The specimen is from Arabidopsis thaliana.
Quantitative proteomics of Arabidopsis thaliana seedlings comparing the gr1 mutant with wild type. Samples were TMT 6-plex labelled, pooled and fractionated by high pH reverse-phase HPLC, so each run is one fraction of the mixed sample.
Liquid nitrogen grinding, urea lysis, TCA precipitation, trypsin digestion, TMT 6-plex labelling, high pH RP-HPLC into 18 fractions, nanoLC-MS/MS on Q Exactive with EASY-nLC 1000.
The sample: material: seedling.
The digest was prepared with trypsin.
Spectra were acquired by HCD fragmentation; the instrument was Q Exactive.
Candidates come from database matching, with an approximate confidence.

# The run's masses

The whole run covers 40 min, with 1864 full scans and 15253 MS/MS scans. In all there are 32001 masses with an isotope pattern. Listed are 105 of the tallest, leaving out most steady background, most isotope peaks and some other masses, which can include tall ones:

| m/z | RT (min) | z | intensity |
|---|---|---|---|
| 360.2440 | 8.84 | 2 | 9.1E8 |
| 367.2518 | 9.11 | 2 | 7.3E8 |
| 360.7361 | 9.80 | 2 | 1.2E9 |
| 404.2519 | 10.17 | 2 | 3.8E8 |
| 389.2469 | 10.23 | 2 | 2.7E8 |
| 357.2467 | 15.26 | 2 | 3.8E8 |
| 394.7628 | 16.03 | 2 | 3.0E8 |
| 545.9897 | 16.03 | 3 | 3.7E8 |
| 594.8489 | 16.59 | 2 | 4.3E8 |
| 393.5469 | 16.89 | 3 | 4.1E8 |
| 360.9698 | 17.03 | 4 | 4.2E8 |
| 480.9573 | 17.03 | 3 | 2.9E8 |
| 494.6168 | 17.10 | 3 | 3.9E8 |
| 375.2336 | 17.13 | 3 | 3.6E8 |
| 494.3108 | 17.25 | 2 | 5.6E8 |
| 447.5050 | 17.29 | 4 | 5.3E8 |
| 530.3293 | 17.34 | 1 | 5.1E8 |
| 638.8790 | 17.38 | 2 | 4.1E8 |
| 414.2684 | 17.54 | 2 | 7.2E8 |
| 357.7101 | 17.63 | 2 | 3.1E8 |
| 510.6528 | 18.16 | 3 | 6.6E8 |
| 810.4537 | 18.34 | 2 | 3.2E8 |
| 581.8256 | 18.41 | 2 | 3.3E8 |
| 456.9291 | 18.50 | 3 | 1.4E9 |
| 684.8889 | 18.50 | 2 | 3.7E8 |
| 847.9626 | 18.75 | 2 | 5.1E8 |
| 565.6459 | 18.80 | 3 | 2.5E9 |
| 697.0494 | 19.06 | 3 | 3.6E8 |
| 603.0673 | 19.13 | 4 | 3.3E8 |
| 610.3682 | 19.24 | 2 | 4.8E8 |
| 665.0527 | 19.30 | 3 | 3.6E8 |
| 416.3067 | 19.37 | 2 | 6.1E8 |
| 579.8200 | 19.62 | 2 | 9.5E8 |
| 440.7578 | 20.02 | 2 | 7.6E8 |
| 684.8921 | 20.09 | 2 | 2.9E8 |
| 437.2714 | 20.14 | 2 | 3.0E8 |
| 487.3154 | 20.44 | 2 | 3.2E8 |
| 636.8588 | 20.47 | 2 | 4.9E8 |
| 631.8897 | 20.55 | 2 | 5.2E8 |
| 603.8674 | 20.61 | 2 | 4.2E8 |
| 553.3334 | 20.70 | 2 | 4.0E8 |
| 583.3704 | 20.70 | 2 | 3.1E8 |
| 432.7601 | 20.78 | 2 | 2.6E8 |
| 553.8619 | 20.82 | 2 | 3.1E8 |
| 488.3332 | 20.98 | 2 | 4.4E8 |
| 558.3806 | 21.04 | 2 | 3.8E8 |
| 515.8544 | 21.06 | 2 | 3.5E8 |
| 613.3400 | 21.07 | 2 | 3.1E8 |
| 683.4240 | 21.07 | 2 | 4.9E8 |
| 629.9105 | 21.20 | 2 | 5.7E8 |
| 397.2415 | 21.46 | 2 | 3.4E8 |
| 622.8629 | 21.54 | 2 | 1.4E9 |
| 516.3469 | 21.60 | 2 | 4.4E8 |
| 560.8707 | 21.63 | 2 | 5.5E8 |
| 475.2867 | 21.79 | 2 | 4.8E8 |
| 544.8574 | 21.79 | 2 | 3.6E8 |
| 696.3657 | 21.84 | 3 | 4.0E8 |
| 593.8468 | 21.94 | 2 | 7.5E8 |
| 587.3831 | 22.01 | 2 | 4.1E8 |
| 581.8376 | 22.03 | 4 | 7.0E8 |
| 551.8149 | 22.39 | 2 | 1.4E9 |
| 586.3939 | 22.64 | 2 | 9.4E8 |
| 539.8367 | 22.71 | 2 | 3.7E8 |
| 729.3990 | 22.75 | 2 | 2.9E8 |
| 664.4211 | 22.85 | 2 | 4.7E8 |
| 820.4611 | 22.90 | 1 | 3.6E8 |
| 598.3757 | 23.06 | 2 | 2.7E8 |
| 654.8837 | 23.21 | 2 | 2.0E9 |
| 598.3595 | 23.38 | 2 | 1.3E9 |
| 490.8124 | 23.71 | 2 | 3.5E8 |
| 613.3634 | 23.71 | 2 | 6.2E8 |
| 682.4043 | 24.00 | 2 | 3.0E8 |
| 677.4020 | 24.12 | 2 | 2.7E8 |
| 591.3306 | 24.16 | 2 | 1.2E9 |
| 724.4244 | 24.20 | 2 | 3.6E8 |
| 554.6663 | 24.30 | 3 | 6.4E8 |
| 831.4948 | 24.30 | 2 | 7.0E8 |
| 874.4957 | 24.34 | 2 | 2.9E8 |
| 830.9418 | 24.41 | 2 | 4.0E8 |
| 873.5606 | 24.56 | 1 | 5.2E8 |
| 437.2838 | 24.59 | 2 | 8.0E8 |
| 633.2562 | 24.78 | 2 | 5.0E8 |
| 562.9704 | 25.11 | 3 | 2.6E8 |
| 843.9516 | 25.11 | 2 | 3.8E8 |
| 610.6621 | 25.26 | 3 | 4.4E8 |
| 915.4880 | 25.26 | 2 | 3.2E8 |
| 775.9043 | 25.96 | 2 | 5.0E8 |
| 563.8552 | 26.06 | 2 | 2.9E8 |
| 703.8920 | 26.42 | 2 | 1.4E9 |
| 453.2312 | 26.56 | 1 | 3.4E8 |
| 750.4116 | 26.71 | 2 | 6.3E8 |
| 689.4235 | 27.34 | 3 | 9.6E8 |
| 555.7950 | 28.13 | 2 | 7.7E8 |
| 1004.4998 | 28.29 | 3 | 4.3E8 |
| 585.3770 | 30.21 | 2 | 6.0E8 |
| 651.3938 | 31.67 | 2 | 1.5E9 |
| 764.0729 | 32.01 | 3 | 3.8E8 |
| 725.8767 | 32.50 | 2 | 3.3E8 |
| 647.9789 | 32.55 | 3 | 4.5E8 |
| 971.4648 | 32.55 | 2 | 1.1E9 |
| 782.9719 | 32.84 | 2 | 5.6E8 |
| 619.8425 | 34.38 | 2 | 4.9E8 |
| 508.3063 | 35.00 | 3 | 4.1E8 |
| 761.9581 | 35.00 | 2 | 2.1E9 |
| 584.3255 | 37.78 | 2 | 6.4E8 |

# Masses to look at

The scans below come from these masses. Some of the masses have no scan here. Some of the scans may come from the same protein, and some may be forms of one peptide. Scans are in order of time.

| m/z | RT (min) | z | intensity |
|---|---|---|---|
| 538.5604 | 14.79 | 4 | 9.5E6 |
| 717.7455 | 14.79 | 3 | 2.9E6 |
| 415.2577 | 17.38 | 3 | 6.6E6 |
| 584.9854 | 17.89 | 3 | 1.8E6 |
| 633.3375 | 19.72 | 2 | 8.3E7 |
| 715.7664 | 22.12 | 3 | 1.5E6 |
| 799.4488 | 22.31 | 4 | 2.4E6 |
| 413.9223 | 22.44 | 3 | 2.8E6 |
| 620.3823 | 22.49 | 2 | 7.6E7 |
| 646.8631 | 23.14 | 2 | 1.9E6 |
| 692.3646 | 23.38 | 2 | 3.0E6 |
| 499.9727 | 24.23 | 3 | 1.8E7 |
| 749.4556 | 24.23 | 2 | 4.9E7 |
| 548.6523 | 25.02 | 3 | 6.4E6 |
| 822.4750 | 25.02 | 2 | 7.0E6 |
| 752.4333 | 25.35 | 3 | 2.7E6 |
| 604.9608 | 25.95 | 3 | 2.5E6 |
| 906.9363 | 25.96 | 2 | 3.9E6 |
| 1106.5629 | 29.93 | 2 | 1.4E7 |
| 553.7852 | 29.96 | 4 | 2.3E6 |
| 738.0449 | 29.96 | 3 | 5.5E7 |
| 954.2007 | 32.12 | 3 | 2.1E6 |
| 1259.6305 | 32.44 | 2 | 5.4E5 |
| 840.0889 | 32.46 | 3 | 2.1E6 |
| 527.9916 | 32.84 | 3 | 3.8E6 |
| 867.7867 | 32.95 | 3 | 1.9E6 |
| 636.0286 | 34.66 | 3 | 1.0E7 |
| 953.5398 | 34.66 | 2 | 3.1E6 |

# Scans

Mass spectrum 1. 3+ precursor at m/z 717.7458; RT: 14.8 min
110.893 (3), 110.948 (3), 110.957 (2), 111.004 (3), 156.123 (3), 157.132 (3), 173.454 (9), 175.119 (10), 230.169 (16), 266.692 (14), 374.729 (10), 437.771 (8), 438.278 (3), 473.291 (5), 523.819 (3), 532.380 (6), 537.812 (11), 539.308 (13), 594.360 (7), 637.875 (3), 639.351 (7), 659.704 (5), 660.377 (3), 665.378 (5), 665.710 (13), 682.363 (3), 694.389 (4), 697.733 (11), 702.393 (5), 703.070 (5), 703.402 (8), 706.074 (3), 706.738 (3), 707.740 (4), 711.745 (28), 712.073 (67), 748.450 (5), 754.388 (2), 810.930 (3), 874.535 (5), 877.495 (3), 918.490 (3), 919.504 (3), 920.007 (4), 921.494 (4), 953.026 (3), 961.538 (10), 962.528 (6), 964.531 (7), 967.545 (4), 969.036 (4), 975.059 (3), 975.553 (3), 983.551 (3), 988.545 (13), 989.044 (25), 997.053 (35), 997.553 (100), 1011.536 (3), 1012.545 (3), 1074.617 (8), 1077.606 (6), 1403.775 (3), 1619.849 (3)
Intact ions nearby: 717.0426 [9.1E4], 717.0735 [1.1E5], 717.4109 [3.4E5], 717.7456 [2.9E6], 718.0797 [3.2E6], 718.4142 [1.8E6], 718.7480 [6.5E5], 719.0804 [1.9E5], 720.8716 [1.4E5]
Candidate peptides:
  [+229.1629]-GK[+229.1629]TEAELSESEK[+229.1629]R 0.99
From: At1g49975 (At1g49975, Q8LFL5)
Explained peaks:
y1+	175.119
intact tag	230.169
y2++	266.692
y4++	374.729
b4++	437.771
b5++	473.291
y2+	532.380
b6++	537.812
y7++	539.308
b7++	594.360
b8++	637.875
y9++	639.351
b9++	702.393
parent-H2O+++	711.745
parent-NH3+++	712.073
y4+	748.450
y11++	754.388
b4+	874.535
y5+	877.495
y6+	964.531
b12++	989.044
b6+	1074.617
y7+	1077.606
b9+	1403.775
b11+	1619.849

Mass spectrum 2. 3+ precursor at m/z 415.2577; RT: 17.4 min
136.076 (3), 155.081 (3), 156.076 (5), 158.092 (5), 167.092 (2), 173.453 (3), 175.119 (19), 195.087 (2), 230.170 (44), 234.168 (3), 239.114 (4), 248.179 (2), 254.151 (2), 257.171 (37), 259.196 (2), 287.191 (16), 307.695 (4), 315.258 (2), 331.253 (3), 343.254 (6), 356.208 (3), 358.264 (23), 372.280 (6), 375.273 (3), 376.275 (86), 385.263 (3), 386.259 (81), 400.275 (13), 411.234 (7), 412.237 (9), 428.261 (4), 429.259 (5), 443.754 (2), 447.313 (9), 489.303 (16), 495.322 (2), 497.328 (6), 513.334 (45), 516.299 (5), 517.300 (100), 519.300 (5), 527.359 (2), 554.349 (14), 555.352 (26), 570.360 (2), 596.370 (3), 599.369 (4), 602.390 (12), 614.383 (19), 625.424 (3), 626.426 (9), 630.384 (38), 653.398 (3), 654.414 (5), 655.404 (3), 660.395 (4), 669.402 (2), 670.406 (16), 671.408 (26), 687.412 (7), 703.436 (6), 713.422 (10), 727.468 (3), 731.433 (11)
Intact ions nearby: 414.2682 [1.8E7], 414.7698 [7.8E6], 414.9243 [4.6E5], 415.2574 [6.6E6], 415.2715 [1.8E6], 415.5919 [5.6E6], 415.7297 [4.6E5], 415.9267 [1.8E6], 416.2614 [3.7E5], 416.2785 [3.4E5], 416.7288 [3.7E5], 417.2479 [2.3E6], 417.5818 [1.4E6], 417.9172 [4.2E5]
Candidate peptides:
  [+229.1629]-GVMLTHK[+229.1629] 0.90
  [+229.1629]-GVMITHK[+229.1629] 0.10
The sequence fits with Ile and with Leu.
From: 4-coumarate--CoA ligase 1 (4CL1, Q42524) (or a close relative)
Explained peaks (best match):
intact tag	230.170
int TH	239.114
y2++	257.171
a1+	259.196
b1+	287.191
y3++	307.695
a2+	358.264
y1+	376.275
b2+	386.259
a3+	489.303
y2-H2O+	495.322
y2+	513.334
b3+	517.300
y3-H2O+	596.370
a4+	602.390
y3+	614.383
b4+	630.384
a5+	703.436
b5-H2O+	713.422
y4+	727.468
b5+	731.433

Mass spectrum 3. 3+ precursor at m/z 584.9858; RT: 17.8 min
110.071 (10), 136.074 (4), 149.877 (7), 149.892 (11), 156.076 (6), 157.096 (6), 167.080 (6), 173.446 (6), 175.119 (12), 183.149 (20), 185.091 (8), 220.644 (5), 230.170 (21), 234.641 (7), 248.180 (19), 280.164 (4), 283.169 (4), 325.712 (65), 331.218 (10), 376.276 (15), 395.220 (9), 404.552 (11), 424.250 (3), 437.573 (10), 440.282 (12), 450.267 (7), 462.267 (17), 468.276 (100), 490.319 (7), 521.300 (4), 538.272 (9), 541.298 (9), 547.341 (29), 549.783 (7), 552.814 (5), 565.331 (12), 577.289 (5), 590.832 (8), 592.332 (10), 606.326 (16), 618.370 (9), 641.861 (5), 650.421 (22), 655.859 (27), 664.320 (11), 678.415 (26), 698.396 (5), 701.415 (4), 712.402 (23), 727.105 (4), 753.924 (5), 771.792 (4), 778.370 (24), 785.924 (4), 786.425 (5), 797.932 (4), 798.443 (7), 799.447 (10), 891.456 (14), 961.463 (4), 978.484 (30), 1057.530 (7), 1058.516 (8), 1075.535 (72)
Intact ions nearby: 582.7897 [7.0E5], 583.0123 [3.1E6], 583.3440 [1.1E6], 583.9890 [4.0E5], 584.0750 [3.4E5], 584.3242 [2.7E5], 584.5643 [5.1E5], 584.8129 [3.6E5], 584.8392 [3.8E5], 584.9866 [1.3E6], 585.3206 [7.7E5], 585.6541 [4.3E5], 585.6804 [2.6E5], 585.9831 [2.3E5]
Candidate peptides:
  [+229.1629]-THPIPSLNSDTSVR 0.99
From: GroES-like zinc-binding alcohol dehydrogenase family protein (T5P19_110, Q9LXZ4)
Explained peaks:
imm. H	110.071
int PS-CO	157.096
int PS-H2O	167.080
y1+	175.119
int PS	185.091
intact tag	230.170
b2++	234.641
b3++	283.169
b1+	331.218
a2+	440.282
b2-H2O+	450.267
y4+	462.267
b2+	468.276
y10++	538.272
b3+	565.331
y5+	577.289
a4+	650.421
y6+	664.320
b4+	678.415
y7+	778.370
y8+	891.456
y9-NH3+	961.463
y9+	978.484
y10-H2O+	1057.530
y10-NH3+	1058.516
y10+	1075.535

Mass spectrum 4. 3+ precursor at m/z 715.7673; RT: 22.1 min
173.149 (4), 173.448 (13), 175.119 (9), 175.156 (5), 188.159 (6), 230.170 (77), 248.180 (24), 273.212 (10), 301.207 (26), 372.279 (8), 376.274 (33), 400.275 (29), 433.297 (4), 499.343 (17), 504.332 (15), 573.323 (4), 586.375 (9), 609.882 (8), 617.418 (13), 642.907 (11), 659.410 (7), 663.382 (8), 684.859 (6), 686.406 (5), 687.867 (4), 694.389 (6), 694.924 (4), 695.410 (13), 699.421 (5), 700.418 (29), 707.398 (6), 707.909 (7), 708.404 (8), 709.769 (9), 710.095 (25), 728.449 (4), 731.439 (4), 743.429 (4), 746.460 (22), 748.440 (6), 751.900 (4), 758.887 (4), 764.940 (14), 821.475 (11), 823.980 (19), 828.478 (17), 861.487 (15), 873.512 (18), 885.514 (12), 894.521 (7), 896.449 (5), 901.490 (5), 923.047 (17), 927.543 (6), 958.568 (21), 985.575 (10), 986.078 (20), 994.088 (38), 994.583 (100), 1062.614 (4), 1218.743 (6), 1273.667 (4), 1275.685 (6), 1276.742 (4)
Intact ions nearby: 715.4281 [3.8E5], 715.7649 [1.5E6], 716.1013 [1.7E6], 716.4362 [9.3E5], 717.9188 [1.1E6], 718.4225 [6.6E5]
Candidate peptides:
  [+229.1629]-AVVSQNVK[+229.1629]DELQK[+229.1629] 0.99
From: Glycosyl transferase family 28 C-terminal domain-containing protein (C24_LOCUS18255, A0A5S9XTY7)
Explained peaks:
intact tag	230.170
a1+	273.212
b1+	301.207
a2+	372.279
y1+	376.274
b2+	400.275
b3+	499.343
y2+	504.332
b4+	586.375
y6++	609.882
y3+	617.418
b8++	642.907
y7++	659.410
int NVK[+229.1629]D	686.406
b9++	700.418
parent-H2O+++	709.769
parent-NH3+++	710.095
y4-H2O+	728.449
y4+	746.460
b10++	764.940
b11++	821.475
y10++	823.980
b6+	828.478
y5+	861.487
y11++	873.512
b12++	885.514
y12++	923.047
b7+	927.543
y6+	1218.743

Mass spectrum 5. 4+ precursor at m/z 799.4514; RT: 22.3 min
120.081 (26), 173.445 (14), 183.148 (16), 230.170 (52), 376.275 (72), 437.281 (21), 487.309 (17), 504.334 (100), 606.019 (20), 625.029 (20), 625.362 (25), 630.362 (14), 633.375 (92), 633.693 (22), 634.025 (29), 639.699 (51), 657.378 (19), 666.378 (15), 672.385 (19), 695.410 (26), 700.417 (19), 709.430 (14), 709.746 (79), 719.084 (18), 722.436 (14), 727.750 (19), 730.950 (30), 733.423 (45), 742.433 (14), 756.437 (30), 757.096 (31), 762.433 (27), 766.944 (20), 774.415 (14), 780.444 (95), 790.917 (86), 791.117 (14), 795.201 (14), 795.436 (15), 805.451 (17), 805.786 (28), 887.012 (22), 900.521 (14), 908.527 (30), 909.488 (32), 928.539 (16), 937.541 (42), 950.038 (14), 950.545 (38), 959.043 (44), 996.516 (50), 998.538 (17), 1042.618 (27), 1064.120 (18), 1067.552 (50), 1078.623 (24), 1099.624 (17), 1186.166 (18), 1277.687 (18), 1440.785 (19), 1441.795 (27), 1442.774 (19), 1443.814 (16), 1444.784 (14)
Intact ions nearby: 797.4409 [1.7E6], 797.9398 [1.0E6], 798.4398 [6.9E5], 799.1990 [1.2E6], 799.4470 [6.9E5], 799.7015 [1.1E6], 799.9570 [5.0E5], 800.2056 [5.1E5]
Candidate peptides: unassigned

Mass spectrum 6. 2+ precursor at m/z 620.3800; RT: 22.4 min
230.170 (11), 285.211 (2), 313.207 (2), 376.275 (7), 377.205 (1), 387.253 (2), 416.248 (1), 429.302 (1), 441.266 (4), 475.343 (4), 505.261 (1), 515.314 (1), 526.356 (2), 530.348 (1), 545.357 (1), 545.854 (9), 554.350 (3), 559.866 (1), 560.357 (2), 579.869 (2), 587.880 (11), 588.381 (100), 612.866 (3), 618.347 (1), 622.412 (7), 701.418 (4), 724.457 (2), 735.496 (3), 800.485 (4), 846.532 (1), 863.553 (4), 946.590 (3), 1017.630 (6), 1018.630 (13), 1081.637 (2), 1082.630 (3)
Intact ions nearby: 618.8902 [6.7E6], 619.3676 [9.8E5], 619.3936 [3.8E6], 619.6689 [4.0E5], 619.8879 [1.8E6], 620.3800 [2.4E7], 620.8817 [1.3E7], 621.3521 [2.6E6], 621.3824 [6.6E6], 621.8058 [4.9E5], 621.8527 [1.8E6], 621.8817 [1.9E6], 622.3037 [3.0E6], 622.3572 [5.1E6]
Candidate peptides:
  [+229.1629]-M[+15.9949]GIAFVK[+229.1629] 0.75
  [+229.1629]-M[+15.9949]GAIFVK[+229.1629] 0.15
Two adjacent residues could be the other way round.
From: Jacalin-related lectin 16 (JAL16, O80735) (or a close relative), if the peptide is right
Explained peaks (best match):
intact tag	230.170
y1+	376.275
b1+	377.205
y2+	475.343
b4-CH4SO+	554.350
parent-CH4SO++	588.381
b4+	618.347
y3+	622.412
b5-CH4SO+	701.418
b6-CH4SO+	800.485
y6-NH3+	846.532
y6+	863.553

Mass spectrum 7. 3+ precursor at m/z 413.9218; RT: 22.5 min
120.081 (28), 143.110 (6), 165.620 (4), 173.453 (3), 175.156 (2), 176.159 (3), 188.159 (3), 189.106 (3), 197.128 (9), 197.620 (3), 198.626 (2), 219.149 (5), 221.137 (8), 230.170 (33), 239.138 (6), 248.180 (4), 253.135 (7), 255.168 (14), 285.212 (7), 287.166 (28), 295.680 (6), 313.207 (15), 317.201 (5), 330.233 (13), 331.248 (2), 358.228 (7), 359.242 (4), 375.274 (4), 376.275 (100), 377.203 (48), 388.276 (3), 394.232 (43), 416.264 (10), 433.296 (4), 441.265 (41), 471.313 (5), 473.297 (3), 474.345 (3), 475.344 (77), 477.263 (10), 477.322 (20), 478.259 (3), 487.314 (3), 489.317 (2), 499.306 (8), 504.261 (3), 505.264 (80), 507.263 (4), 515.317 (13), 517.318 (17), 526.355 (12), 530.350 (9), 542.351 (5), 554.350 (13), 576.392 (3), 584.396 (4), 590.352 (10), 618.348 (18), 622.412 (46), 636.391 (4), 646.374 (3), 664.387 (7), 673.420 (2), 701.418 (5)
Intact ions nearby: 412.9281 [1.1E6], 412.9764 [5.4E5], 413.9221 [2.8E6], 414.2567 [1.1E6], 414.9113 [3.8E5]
Candidate peptides:
  [+229.1629]-M[+15.9949]GIAFVK[+229.1629] 0.55
  [+229.1629]-M[+15.9949]GAIFVK[+229.1629] 0.30
Two adjacent residues could be the other way round.
From: Jacalin-related lectin 16 (JAL16, O80735) (or a close relative), if the peptide is right
Explained peaks (best match):
imm. F	120.081
intact tag	230.170
y1+	376.275
b1+	377.203
y2+	475.344
b4-CH4SO+	554.350
a4+	590.352
b4+	618.348
y3+	622.412
b5-CH4SO+	701.418

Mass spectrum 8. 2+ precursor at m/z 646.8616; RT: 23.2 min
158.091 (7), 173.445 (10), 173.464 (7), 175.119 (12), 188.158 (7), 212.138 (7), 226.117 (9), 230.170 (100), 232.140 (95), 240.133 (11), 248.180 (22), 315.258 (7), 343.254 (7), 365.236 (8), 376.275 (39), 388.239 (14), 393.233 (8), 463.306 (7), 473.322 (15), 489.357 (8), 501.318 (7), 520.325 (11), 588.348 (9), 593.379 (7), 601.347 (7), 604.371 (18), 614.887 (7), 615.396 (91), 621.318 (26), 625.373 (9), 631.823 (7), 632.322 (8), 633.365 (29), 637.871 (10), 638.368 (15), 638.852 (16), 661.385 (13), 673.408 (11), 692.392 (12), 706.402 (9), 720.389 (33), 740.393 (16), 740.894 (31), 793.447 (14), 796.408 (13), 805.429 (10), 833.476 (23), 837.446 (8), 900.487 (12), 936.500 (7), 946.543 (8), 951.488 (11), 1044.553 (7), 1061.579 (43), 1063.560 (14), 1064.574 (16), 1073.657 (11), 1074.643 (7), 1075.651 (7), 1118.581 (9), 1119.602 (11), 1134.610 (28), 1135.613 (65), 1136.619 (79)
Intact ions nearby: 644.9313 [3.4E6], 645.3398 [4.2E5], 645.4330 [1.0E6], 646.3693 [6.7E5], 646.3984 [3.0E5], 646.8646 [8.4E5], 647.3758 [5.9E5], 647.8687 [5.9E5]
Candidate peptides:
  [+229.1629]-YNNVLLDGR 0.99
From: THO complex subunit 4C (ALY3, Q94EH8) (or a close relative)
Explained peaks:
y1-NH3+	158.091
y1+	175.119
intact tag	230.170
y2+	232.140
a1+	365.236
b1+	393.233
b3+	621.318
a4+	692.392
b4+	720.389
b5+	833.476
y8+	900.487
b7-NH3+	1044.553
b7+	1061.579

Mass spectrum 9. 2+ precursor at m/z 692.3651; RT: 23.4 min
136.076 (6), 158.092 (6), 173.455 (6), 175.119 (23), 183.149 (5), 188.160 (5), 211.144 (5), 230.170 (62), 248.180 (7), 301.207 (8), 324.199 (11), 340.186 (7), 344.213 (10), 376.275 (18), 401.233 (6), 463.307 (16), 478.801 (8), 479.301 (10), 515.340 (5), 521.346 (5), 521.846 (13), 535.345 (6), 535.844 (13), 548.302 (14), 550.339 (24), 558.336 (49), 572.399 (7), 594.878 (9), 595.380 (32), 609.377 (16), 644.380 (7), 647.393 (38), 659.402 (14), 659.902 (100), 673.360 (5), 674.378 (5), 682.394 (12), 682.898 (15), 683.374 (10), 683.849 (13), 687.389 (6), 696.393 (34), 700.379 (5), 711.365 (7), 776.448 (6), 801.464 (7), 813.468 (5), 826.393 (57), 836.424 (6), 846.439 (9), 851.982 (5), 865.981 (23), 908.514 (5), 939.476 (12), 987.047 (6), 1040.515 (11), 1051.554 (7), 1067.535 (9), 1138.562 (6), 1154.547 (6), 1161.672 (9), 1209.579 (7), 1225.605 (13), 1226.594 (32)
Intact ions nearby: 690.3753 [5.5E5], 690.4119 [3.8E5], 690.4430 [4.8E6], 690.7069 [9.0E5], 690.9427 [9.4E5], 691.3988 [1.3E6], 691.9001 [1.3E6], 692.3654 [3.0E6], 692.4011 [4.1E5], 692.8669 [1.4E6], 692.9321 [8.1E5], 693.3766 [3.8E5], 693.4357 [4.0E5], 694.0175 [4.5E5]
Candidate peptides:
  [+229.1629]-NGFYDLQAAR 0.99
From: Leucine--tRNA ligase, cytoplasmic (At1g09620, F4I116)
Explained peaks:
imm. Y	136.076
y1-NH3+	158.092
y1+	175.119
intact tag	230.170
b1+	344.213
b2+	401.233
b3+	548.302
y5+	558.336
y6+	673.360
a4+	683.374
parent-NH3++	683.849
b4+	711.365
b5+	826.393
y7+	836.424
b6+	939.476
y9+	1040.515
b7+	1067.535
b8+	1138.562

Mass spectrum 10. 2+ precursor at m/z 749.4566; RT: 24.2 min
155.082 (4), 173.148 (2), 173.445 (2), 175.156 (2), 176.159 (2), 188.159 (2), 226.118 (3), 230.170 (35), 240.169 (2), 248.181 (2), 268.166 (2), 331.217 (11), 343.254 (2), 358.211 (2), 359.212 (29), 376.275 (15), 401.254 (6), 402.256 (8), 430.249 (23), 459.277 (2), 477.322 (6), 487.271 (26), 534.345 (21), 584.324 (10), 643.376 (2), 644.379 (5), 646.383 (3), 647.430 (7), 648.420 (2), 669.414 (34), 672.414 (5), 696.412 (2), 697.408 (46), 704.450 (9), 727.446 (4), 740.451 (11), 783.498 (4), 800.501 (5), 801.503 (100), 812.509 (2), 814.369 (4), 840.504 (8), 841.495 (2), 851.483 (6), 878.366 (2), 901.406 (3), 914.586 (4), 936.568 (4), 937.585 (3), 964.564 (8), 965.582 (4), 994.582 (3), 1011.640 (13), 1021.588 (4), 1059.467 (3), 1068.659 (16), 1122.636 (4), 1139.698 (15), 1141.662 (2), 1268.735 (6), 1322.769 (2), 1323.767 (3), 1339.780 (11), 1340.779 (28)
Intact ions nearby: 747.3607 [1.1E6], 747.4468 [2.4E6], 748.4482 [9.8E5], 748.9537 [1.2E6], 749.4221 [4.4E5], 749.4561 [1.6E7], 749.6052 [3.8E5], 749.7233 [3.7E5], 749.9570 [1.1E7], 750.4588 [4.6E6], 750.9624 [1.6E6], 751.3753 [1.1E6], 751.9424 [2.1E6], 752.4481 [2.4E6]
Candidate peptides:
  [+229.1629]-EAGPLPGLGTK[+229.1629] 0.99
From: Lactoylglutathione lyase GLX1 (GLX1, O65398)
Explained peaks:
int GP	155.082
int AGP	226.118
intact tag	230.170
int GPL	268.166
a1+	331.217
b1+	359.212
y1+	376.275
y6++	401.254
a2+	402.256
b2+	430.249
a3+	459.277
y2+	477.322
b3+	487.271
y3+	534.345
b4+	584.324
y4+	647.430
a5+	669.414
b5+	697.408
y5+	704.450
parent-H2O++	740.451
y6-H2O+	783.498
y6+	801.503
b7+	851.483
y7+	914.586
a8+	936.568
b8+	964.564
y8+	1011.640
b9+	1021.588
y9+	1068.659
b10+	1122.636
y10+	1139.698

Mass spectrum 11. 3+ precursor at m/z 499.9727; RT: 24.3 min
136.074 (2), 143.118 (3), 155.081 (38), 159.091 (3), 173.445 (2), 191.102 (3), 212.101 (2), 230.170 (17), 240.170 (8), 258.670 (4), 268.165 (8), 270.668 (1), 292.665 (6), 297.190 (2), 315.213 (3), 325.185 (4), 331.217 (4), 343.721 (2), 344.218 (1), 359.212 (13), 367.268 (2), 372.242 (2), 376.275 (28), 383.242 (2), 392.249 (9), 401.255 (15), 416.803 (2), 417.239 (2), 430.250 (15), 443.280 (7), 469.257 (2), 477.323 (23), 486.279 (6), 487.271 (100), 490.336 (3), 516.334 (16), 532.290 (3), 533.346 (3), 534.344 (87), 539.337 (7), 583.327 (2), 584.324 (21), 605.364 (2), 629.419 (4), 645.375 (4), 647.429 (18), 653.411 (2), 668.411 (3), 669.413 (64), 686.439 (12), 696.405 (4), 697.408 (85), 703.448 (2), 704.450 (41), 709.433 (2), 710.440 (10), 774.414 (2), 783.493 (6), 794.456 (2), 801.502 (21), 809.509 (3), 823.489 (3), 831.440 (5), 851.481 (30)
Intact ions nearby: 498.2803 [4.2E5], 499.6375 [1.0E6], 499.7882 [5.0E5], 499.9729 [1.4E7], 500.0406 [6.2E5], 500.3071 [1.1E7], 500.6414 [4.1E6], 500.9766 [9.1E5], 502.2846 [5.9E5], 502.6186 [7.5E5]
The same neutral mass as scan 10, at another charge and at about the same time. Shared peaks include that scan's b7+, y1+, y2+, y3+, y4+, y5+, y6+ and y6++.
Candidate peptides:
  [+229.1629]-EAGPLPGLGTK[+229.1629] 0.99
From: Lactoylglutathione lyase GLX1 (GLX1, O65398)
Explained peaks:
int GP	155.081
intact tag	230.170
y3-H2O++	258.670
int GPL	268.165
y4-H2O++	315.213
int PGLG	325.185
a1+	331.217
y5-H2O++	343.721
y5-NH3++	344.218
b1+	359.212
y1+	376.275
y6-H2O++	392.249
y6++	401.255
b2+	430.250
b3-H2O+	469.257
y2+	477.323
b3+	487.271
y3-H2O+	516.334
y3+	534.344
b4+	584.324
y4-H2O+	629.419
y4+	647.429
a5+	669.413
y5-H2O+	686.439
b5+	697.408
y5+	704.450
y6-H2O+	783.493
b6+	794.456
y6+	801.502
a7+	823.489
b7+	851.481

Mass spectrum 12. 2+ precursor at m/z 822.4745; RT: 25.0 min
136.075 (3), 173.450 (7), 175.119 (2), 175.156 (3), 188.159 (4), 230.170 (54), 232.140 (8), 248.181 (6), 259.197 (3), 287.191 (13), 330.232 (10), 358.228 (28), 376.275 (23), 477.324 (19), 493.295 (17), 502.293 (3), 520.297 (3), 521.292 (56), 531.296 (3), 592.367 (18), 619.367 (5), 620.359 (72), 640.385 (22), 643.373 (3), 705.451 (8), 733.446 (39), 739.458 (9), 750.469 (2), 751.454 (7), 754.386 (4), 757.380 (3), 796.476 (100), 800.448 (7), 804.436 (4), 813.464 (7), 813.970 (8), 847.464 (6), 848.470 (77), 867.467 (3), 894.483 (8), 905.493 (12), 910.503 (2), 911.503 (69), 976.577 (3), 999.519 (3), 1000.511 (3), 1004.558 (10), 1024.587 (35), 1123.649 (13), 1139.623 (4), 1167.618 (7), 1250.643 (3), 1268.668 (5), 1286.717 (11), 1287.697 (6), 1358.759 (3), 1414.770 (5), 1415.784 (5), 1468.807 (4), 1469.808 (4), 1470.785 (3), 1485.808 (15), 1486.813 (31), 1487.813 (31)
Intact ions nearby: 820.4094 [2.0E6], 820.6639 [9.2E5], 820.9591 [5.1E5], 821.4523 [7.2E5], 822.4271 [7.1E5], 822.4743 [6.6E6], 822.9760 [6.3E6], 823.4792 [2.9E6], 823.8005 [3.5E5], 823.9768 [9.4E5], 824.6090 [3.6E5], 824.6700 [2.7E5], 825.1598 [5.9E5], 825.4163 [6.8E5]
Candidate peptides:
  [+229.1629]-GAYVIN[+0.9840]GVYTK[+229.1629] 0.99
From: Methylthioalkylmalate synthase 1, chloroplastic (MAM1, Q9FG67)
Explained peaks:
imm. Y	136.075
intact tag	230.170
a1+	259.197
b1+	287.191
a2+	330.232
b2+	358.228
y1+	376.275
y2+	477.324
a3+	493.295
b3+	521.292
a4+	592.367
b4+	620.359
y3+	640.385
a5+	705.451
b5+	733.446
y4+	739.458
y5+	796.476
parent-H2O++	813.464
parent-H2O++ M+1	813.970
b6+	848.470
y6-NH3+	894.483
b7+	905.493
y6+	911.503
b8+	1004.558
y7+	1024.587
y8+	1123.649
a9+	1139.623
b9+	1167.618
b10+	1268.668
y9+	1286.717

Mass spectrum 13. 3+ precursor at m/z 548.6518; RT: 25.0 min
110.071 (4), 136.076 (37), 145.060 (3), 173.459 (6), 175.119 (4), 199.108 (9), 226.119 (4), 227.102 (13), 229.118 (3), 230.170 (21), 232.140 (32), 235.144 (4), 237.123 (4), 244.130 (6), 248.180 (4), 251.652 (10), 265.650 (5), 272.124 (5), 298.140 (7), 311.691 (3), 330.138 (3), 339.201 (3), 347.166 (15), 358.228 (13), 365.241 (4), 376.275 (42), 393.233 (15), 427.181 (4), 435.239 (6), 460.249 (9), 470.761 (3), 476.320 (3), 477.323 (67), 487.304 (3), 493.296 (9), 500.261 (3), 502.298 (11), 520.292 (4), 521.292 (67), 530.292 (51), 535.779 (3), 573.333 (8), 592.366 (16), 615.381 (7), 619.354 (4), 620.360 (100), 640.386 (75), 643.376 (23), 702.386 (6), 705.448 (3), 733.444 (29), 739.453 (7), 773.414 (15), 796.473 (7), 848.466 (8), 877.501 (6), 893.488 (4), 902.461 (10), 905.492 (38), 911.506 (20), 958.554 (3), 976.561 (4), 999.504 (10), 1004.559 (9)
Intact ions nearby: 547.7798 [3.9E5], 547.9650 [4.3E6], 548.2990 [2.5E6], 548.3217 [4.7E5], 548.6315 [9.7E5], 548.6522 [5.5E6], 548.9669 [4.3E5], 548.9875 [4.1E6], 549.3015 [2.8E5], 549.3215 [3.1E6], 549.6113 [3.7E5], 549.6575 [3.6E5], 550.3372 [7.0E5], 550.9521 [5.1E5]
Same neutral mass as scan 12, at another charge and at about the same time. The peaks in common include scan 12's b7+, b8+, y1+, y2+, y3+, y4+, y5+ and y6+.
Candidate peptides:
  [+229.1629]-GAYVIN[+0.9840]GVYTK[+229.1629] 0.99
From: Methylthioalkylmalate synthase 1, chloroplastic (MAM1, Q9FG67)
Explained peaks:
imm. Y	136.076
int IN[+0.9840]	229.118
intact tag	230.170
int N[+0.9840]GV	272.124
y3-H2O++	311.691
b2+	358.228
y1+	376.275
y2+	477.323
a3+	493.296
b3+	521.292
a4+	592.366
b4+	620.360
y3+	640.386
a5+	705.448
b5+	733.444
y4+	739.453
y5+	796.473
b6+	848.466
a7+	877.501
y6-H2O+	893.488
b7+	905.492
y6+	911.506
a8+	976.561
b8+	1004.559

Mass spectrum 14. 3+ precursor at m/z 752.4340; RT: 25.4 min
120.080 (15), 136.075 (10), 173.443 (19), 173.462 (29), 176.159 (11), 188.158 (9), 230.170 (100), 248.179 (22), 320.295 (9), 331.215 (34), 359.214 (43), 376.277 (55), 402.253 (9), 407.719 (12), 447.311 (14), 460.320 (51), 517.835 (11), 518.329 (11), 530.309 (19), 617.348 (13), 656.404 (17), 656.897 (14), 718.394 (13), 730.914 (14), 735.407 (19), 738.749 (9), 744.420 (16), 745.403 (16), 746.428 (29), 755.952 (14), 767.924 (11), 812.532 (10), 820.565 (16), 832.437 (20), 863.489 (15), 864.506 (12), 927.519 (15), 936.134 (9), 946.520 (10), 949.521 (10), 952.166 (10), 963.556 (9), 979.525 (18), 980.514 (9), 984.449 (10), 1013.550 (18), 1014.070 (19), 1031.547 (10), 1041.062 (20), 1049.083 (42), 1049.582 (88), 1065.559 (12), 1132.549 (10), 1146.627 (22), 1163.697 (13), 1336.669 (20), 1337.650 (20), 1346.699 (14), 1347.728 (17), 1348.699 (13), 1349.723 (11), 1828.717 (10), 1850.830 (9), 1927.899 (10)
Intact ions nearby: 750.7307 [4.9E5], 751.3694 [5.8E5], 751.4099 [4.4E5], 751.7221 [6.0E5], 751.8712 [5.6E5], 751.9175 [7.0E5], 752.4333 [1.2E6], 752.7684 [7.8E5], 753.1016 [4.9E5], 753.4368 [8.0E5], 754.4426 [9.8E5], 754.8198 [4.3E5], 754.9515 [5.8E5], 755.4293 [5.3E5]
Candidate peptides:
  [+229.1629]-TAQSQSFLEDVSK[+229.1629]K[+229.1629] 0.99
From: Tropinone reductase homolog At2g29320 (At2g29320, Q9ZW15)
Explained peaks:
imm. F	120.080
intact tag	230.170
b1+	331.215
y1+	376.277
b2+	402.253
y4++	460.320
y5++	517.835
b3+	530.309
b4+	617.348
b5+	745.403
parent-H2O+++	746.428
y9++	755.952
y3+	820.565
b6+	832.437
y11++	863.489
y12++	927.519
y6+	1163.697
b10+	1336.669

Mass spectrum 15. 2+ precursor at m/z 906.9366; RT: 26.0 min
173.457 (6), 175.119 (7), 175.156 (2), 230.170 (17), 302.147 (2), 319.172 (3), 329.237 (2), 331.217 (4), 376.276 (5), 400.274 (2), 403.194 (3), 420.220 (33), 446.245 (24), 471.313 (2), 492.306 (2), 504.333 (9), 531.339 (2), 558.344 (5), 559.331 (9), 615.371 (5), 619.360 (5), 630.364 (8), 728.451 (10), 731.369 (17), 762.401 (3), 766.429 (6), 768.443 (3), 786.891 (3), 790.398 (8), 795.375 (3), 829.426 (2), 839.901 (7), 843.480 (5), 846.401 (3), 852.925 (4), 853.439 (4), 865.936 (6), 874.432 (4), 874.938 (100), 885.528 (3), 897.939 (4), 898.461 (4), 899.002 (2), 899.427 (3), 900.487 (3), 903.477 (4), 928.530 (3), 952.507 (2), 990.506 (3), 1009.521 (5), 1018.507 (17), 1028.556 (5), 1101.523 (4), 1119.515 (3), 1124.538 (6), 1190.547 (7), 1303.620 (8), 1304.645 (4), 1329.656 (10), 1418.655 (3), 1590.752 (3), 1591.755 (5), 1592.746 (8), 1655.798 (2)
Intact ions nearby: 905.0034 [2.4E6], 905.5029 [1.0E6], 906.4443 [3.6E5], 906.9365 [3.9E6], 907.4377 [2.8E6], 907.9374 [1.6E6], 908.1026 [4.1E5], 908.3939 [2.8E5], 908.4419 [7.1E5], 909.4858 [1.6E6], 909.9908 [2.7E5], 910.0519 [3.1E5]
Candidate peptides:
  [+229.1629]-TDIAC[+57.0215]LDM[+15.9949]LDTGSR 0.99
From: hypothetical protein (AXX17_At3g48390, A0A384LEC5)
Explained peaks:
y1+	175.119
intact tag	230.170
y3-NH3+	302.147
y3+	319.172
b1+	331.217
y4-NH3+	403.194
y4+	420.220
b2+	446.245
a3+	531.339
b3+	559.331
b4+	630.364
y7-CH4SO+	731.369
a5+	762.401
b5+	790.398
y7+	795.375
parent-CH4SO++	874.938
parent-H2O++	897.939
b6+	903.477
a7+	990.506
b7+	1018.507
y10-CH4SO+	1119.515
y11-CH4SO+	1190.547
b10-CH4SO+	1329.656
y13-CH4SO+	1418.655

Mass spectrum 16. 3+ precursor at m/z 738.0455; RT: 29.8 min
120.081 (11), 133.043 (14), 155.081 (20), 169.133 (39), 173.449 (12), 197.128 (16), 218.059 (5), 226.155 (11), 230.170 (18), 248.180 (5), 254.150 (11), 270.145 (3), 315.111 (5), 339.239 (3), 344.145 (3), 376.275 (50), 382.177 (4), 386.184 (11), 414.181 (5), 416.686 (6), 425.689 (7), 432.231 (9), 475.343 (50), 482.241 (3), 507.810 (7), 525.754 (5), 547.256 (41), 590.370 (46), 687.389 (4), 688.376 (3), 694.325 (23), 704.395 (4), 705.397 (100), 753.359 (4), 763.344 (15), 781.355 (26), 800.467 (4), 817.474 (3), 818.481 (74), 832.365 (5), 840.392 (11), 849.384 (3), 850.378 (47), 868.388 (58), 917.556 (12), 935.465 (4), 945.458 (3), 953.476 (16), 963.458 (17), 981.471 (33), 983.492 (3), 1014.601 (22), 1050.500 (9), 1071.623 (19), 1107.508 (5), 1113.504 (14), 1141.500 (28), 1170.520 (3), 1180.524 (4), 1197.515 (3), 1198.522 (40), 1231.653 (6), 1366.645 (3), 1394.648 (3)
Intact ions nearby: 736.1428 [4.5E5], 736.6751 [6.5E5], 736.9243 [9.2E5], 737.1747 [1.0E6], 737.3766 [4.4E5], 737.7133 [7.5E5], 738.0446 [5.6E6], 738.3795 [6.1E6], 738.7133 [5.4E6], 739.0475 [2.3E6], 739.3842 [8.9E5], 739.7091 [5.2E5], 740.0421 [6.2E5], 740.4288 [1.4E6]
Candidate peptides:
  [+229.1629]-SDDFSSLC[+57.0215]GPVIDDVK[+229.1629] 0.99
From: Protein DUF642 L-GALACTONO-1,4-LACTONE-RESPONSIVE GENE 2 (DGR2, Q94F20) (or a close relative)
Explained peaks:
imm. F	120.081
imm. C(cam)	133.043
int GP	155.081
int PV-CO	169.133
int PV	197.128
int C[+57.0215]G	218.059
intact tag	230.170
int GPV	254.150
int C[+57.0215]GP	315.111
int IDD	344.145
y1+	376.275
int C[+57.0215]GPV	414.181
b2+	432.231
y2+	475.343
y7++	507.810
b3+	547.256
y3+	590.370
y4-H2O+	687.389
y4-NH3+	688.376
b4+	694.325
y4+	705.397
a5+	753.359
b5-H2O+	763.344
b5+	781.355
y5-H2O+	800.467
y5+	818.481
a6+	840.392
b6-H2O+	850.378
b6+	868.388
y6+	917.556
a7+	953.476
b7-H2O+	963.458
b7+	981.471
y7+	1014.601
y8+	1071.623
a8+	1113.504
b8+	1141.500
b9+	1198.522
y9+	1231.653
a11+	1366.645
b11+	1394.648

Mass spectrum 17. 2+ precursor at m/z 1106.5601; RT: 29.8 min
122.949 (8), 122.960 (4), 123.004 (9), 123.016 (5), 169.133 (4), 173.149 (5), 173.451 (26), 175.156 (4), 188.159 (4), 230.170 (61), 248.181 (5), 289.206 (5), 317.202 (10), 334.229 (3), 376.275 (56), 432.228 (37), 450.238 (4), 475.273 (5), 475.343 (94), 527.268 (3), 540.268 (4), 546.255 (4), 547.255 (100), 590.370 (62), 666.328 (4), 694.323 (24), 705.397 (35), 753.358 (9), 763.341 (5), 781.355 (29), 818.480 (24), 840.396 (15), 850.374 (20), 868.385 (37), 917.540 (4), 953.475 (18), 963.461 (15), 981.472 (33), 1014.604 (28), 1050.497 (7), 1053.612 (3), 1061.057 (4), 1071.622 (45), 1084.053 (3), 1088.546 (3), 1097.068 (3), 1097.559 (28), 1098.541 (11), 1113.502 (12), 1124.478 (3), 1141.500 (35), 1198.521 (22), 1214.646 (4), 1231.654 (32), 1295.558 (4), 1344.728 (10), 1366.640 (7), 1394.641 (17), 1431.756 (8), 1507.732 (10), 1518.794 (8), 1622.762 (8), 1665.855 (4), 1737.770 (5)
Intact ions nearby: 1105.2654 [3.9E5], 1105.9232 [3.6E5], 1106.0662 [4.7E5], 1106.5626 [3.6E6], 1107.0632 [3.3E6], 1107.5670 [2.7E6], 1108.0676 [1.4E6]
The same neutral mass as scan 16, in a different charge state and at about the same time. Recurring here: scan 16's y2+, y3+, y4+, y5+, y6+, y7+, y8+ and y9+.
Candidate peptides:
  [+229.1629]-SDDFSSLC[+57.0215]GPVIDDVK[+229.1629] 0.99
From: Protein DUF642 L-GALACTONO-1,4-LACTONE-RESPONSIVE GENE 2 (DGR2, Q94F20) (or a close relative)
Explained peaks:
intact tag	230.170
a1+	289.206
b1+	317.202
y1+	376.275
b2+	432.228
y2+	475.343
int PVIDD	540.268
b3+	547.255
y3+	590.370
a4+	666.328
b4+	694.323
y4+	705.397
a5+	753.358
b5-H2O+	763.341
b5+	781.355
y5+	818.480
a6+	840.396
b6-H2O+	850.374
b6+	868.385
y6+	917.540
a7+	953.475
b7-H2O+	963.461
b7+	981.472
y7+	1014.604
y8-H2O+	1053.612
y8+	1071.622
parent-H2O++	1097.559
a8+	1113.502
b8+	1141.500
b9+	1198.521
y9+	1231.654
y10+	1344.728
a11+	1366.640
b11+	1394.641
y11+	1431.756
b12+	1507.732
y12+	1518.794
b13+	1622.762
y13+	1665.855
b14+	1737.770

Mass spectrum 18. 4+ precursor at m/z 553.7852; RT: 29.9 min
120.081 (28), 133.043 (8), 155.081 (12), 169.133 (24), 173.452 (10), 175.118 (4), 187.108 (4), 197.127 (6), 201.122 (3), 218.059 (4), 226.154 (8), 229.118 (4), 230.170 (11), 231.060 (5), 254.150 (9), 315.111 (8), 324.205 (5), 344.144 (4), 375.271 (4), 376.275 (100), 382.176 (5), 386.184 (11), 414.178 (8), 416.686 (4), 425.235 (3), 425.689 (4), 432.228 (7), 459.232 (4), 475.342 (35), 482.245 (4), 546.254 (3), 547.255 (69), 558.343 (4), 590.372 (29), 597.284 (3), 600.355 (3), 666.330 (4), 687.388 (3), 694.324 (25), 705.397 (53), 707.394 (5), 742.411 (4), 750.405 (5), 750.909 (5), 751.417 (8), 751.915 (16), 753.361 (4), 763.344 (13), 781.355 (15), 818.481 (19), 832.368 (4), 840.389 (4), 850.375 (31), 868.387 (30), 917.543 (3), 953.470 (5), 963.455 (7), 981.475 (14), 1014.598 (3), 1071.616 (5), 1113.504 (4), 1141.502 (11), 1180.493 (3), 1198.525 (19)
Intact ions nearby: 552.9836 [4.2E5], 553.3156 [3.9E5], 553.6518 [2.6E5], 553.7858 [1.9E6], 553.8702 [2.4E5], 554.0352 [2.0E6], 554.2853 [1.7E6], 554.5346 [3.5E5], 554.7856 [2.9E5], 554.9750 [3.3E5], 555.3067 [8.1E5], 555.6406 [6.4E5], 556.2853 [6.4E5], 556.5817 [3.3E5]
The same neutral mass as scan 16, in a different charge state and at about the same time. Recurring here: that scan's y1+, y2+, y3+, y4+, y5+, y6+, y7+ and y8+.
Candidate peptides:
  [+229.1629]-SDDFSSLC[+57.0215]GPVIDDVK[+229.1629] 0.99
From: Protein DUF642 L-GALACTONO-1,4-LACTONE-RESPONSIVE GENE 2 (DGR2, Q94F20) (or a close relative)
Explained peaks:
imm. F	120.081
imm. C(cam)	133.043
int GP	155.081
int PV-CO	169.133
int PV	197.127
int SL	201.122
int C[+57.0215]G	218.059
int ID	229.118
intact tag	230.170
int DD	231.060
int GPV	254.150
int C[+57.0215]GP	315.111
int IDD	344.144
y1+	376.275
int C[+57.0215]GPV	414.178
int PVID	425.235
b2+	432.228
y2+	475.342
b3+	547.255
y3+	590.372
a4+	666.330
y4-H2O+	687.388
b4+	694.324
y4+	705.397
a5+	753.361
b5-H2O+	763.344
b5+	781.355
y5+	818.481
a6+	840.389
b6-H2O+	850.375
b6+	868.387
y6+	917.543
a7+	953.470
b7-H2O+	963.455
b7+	981.475
y7+	1014.598
y8+	1071.616
a8+	1113.504
b8+	1141.502
b9+	1198.525

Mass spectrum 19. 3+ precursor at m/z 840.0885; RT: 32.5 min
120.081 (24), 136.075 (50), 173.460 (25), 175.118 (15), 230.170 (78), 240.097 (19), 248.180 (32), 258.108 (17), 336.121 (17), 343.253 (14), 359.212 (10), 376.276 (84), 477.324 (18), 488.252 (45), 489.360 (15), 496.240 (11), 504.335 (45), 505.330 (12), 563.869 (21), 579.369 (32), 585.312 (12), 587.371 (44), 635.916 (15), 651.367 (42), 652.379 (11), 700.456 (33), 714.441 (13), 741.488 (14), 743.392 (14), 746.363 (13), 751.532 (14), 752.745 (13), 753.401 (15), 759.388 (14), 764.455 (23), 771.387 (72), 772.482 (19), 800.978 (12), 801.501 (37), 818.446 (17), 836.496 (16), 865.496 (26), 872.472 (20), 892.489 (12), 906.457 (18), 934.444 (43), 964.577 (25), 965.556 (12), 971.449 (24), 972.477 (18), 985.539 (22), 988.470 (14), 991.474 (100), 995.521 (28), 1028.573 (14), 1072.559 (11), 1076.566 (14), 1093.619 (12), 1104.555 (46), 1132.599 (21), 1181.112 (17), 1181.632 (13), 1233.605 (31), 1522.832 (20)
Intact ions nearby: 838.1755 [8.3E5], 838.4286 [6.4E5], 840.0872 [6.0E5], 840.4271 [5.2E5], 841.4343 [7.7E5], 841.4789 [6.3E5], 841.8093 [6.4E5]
Candidate peptides:
  [+229.1629]-EEPWYGIEQEYTLM[+15.9949]QK[+229.1629] 0.99
From: Glutamine synthetase cytosolic isozyme 1-3 (GLN1-3, Q9LVI8)
Explained peaks:
imm. Y	136.075
intact tag	230.170
b1+	359.212
y1+	376.276
b2+	488.252
y2+	504.335
b3+	585.312
y3-CH4SO+	587.371
y3+	651.367
y4-CH4SO+	700.456
a4+	743.392
y4+	764.455
b4+	771.387
y5-CH4SO+	801.501
y5+	865.496
a5+	906.457
b5+	934.444
b6+	991.474
y6+	1028.573
a7+	1076.566
b7+	1104.555
b8+	1233.605

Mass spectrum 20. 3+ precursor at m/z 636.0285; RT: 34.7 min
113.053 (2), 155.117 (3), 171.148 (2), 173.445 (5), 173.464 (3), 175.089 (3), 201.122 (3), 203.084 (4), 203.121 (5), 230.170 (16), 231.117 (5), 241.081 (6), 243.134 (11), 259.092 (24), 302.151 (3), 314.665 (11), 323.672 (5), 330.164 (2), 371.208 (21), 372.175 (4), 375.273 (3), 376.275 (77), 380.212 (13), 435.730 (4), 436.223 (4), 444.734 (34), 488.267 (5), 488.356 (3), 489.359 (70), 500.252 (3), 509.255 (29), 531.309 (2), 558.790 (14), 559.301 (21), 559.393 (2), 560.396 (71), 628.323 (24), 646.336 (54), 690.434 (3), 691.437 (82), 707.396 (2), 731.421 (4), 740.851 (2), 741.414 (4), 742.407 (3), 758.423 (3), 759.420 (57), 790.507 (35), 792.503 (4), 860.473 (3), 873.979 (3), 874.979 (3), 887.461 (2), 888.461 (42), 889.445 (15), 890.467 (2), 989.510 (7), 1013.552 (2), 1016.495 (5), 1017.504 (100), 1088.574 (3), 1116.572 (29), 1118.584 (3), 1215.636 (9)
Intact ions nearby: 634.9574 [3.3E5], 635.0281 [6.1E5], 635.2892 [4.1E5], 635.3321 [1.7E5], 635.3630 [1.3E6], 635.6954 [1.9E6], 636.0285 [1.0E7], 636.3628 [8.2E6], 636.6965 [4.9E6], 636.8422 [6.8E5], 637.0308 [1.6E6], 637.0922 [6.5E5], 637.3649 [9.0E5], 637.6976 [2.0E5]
Candidate peptides:
  [+229.1629]-SGNASLEEVVMALK[+229.1629] 0.99
From: Methylthioalkylmalate synthase 1, chloroplastic (MAM1, Q9FG67) (or a close relative)
Explained peaks:
int MA-CO	175.089
int SL	201.122
int MA	203.084
int VM-CO	203.121
intact tag	230.170
int VM	231.117
int EE-H2O	241.081
int LE	243.134
int EE	259.092
int VMA	302.151
int SLE	330.164
int LEE	372.175
y1+	376.275
b3+	488.267
y2+	489.359
a4+	531.309
b4+	559.301
y3+	560.396
b5-H2O+	628.323
b5+	646.336
y4+	691.437
a6+	731.421
b6-H2O+	741.414
y12-NH3++	758.423
b6+	759.420
y5+	790.507
b7+	888.461
a8+	989.510
b8+	1017.504
a9+	1088.574
b9+	1116.572
b10+	1215.636

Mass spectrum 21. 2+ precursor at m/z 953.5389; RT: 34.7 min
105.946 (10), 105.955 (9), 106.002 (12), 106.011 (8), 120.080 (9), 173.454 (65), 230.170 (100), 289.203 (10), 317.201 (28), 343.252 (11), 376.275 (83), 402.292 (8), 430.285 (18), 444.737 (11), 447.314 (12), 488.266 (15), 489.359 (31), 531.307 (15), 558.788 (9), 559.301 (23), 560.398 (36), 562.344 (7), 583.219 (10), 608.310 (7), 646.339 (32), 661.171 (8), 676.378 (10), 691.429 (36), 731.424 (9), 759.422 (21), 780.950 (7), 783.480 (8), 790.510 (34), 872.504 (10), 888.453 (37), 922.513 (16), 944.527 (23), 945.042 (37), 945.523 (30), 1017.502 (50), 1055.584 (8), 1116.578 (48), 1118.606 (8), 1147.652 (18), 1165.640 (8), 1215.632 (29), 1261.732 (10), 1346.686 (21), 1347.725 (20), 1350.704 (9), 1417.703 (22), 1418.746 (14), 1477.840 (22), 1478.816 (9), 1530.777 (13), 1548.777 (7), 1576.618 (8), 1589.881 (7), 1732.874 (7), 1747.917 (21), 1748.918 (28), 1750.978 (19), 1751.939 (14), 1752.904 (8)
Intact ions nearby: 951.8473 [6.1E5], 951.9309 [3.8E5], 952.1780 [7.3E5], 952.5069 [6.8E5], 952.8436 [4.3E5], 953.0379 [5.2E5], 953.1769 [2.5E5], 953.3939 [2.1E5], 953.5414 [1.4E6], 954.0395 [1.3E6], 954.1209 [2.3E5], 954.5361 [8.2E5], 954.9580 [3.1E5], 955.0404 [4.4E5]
Same neutral mass as scan 20, at another charge and at about the same time. Recurring here: scan 20's b8+, b9+, b10+, y1+, y2+, y3+, y4+ and y5+.
Candidate peptides:
  [+229.1629]-SGNASLEEVVMALK[+229.1629] 0.99
From: Methylthioalkylmalate synthase 1, chloroplastic (MAM1, Q9FG67) (or a close relative)
Explained peaks:
intact tag	230.170
a1+	289.203
b1+	317.201
y1+	376.275
b3+	488.266
y2+	489.359
a4+	531.307
b4+	559.301
y3+	560.398
b5+	646.339
y4+	691.429
a6+	731.424
b6+	759.422
y5+	790.510
b7+	888.453
parent-H2O++	944.527
parent-NH3++	945.042
b8+	1017.502
b9+	1116.578
y8+	1147.652
b10+	1215.632
b11+	1346.686
b12+	1417.703
b13+	1530.777
y13+	1589.881

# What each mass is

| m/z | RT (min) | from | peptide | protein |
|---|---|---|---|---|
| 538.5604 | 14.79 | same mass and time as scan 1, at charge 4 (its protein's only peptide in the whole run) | [+229.1629]-GK[+229.1629]TEAELSESEK[+229.1629]R | At1g49975 (Q8LFL5) (rests on one peptide) |
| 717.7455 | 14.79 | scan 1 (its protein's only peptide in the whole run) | [+229.1629]-GK[+229.1629]TEAELSESEK[+229.1629]R | At1g49975 (Q8LFL5) (rests on one peptide) |
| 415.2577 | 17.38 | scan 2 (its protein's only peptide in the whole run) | [+229.1629]-GVMLTHK[+229.1629] | 4CL1 (or a close relative) (rests on one peptide) |
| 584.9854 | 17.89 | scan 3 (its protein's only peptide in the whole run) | [+229.1629]-THPIPSLNSDTSVR | GroES-like zinc-binding alcohol dehydrogenase family protein (Q9LXZ4) (rests on one peptide) |
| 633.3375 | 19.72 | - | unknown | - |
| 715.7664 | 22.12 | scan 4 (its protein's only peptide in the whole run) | [+229.1629]-AVVSQNVK[+229.1629]DELQK[+229.1629] | Glycosyl transferase family 28 C-terminal domain-containing protein (A0A5S9XTY7) (rests on one peptide) |
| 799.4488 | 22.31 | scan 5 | unknown | - |
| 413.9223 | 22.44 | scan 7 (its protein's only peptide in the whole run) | [+229.1629]-M[+15.9949]GIAFVK[+229.1629] (uncertain) | JAL16 (or a close relative), if the peptide is right (rests on one peptide) |
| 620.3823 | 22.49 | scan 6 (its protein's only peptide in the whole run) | [+229.1629]-M[+15.9949]GIAFVK[+229.1629] (uncertain) | JAL16 (or a close relative), if the peptide is right (rests on one peptide) |
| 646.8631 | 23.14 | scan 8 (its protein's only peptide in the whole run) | [+229.1629]-YNNVLLDGR | ALY3 (or a close relative) (rests on one peptide) |
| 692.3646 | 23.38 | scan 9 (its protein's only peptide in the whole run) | [+229.1629]-NGFYDLQAAR | At1g09620 (rests on one peptide) |
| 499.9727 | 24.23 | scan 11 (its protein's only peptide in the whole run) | [+229.1629]-EAGPLPGLGTK[+229.1629] | GLX1 (rests on one peptide) |
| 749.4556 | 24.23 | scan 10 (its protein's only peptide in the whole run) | [+229.1629]-EAGPLPGLGTK[+229.1629] | GLX1 (rests on one peptide) |
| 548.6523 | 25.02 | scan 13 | [+229.1629]-GAYVIN[+0.9840]GVYTK[+229.1629] | MAM1 |
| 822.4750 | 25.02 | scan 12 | [+229.1629]-GAYVIN[+0.9840]GVYTK[+229.1629] | MAM1 |
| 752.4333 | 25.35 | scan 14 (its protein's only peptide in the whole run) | [+229.1629]-TAQSQSFLEDVSK[+229.1629]K[+229.1629] | At2g29320 (rests on one peptide) |
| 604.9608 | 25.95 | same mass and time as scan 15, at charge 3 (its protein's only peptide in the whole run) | [+229.1629]-TDIAC[+57.0215]LDM[+15.9949]LDTGSR | hypothetical protein (A0A384LEC5) (rests on one peptide) |
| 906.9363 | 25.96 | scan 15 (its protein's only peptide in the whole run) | [+229.1629]-TDIAC[+57.0215]LDM[+15.9949]LDTGSR | hypothetical protein (A0A384LEC5) (rests on one peptide) |
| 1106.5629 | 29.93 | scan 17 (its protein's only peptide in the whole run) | [+229.1629]-SDDFSSLC[+57.0215]GPVIDDVK[+229.1629] | DGR2 (or a close relative) (rests on one peptide) |
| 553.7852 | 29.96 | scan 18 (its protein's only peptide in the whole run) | [+229.1629]-SDDFSSLC[+57.0215]GPVIDDVK[+229.1629] | DGR2 (or a close relative) (rests on one peptide) |
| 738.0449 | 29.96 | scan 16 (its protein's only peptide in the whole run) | [+229.1629]-SDDFSSLC[+57.0215]GPVIDDVK[+229.1629] | DGR2 (or a close relative) (rests on one peptide) |
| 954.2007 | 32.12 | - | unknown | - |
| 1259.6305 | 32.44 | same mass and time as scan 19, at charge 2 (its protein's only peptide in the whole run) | [+229.1629]-EEPWYGIEQEYTLM[+15.9949]QK[+229.1629] | GLN1-3 (rests on one peptide) |
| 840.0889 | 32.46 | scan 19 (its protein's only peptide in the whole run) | [+229.1629]-EEPWYGIEQEYTLM[+15.9949]QK[+229.1629] | GLN1-3 (rests on one peptide) |
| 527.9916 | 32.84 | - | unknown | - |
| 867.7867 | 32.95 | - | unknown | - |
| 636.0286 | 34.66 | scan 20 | [+229.1629]-SGNASLEEVVMALK[+229.1629] | MAM1 (or a close relative) |
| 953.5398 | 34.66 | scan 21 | [+229.1629]-SGNASLEEVVMALK[+229.1629] | MAM1 (or a close relative) |

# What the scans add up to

- Scans 12, 13, 20 and 21: 2 peptides of Methylthioalkylmalate synthase 1, chloroplastic (MAM1, Q9FG67). These scans cover residues 326-339 and 342-352 of its 506 residues. 1 of the peptides could also come from a close relative.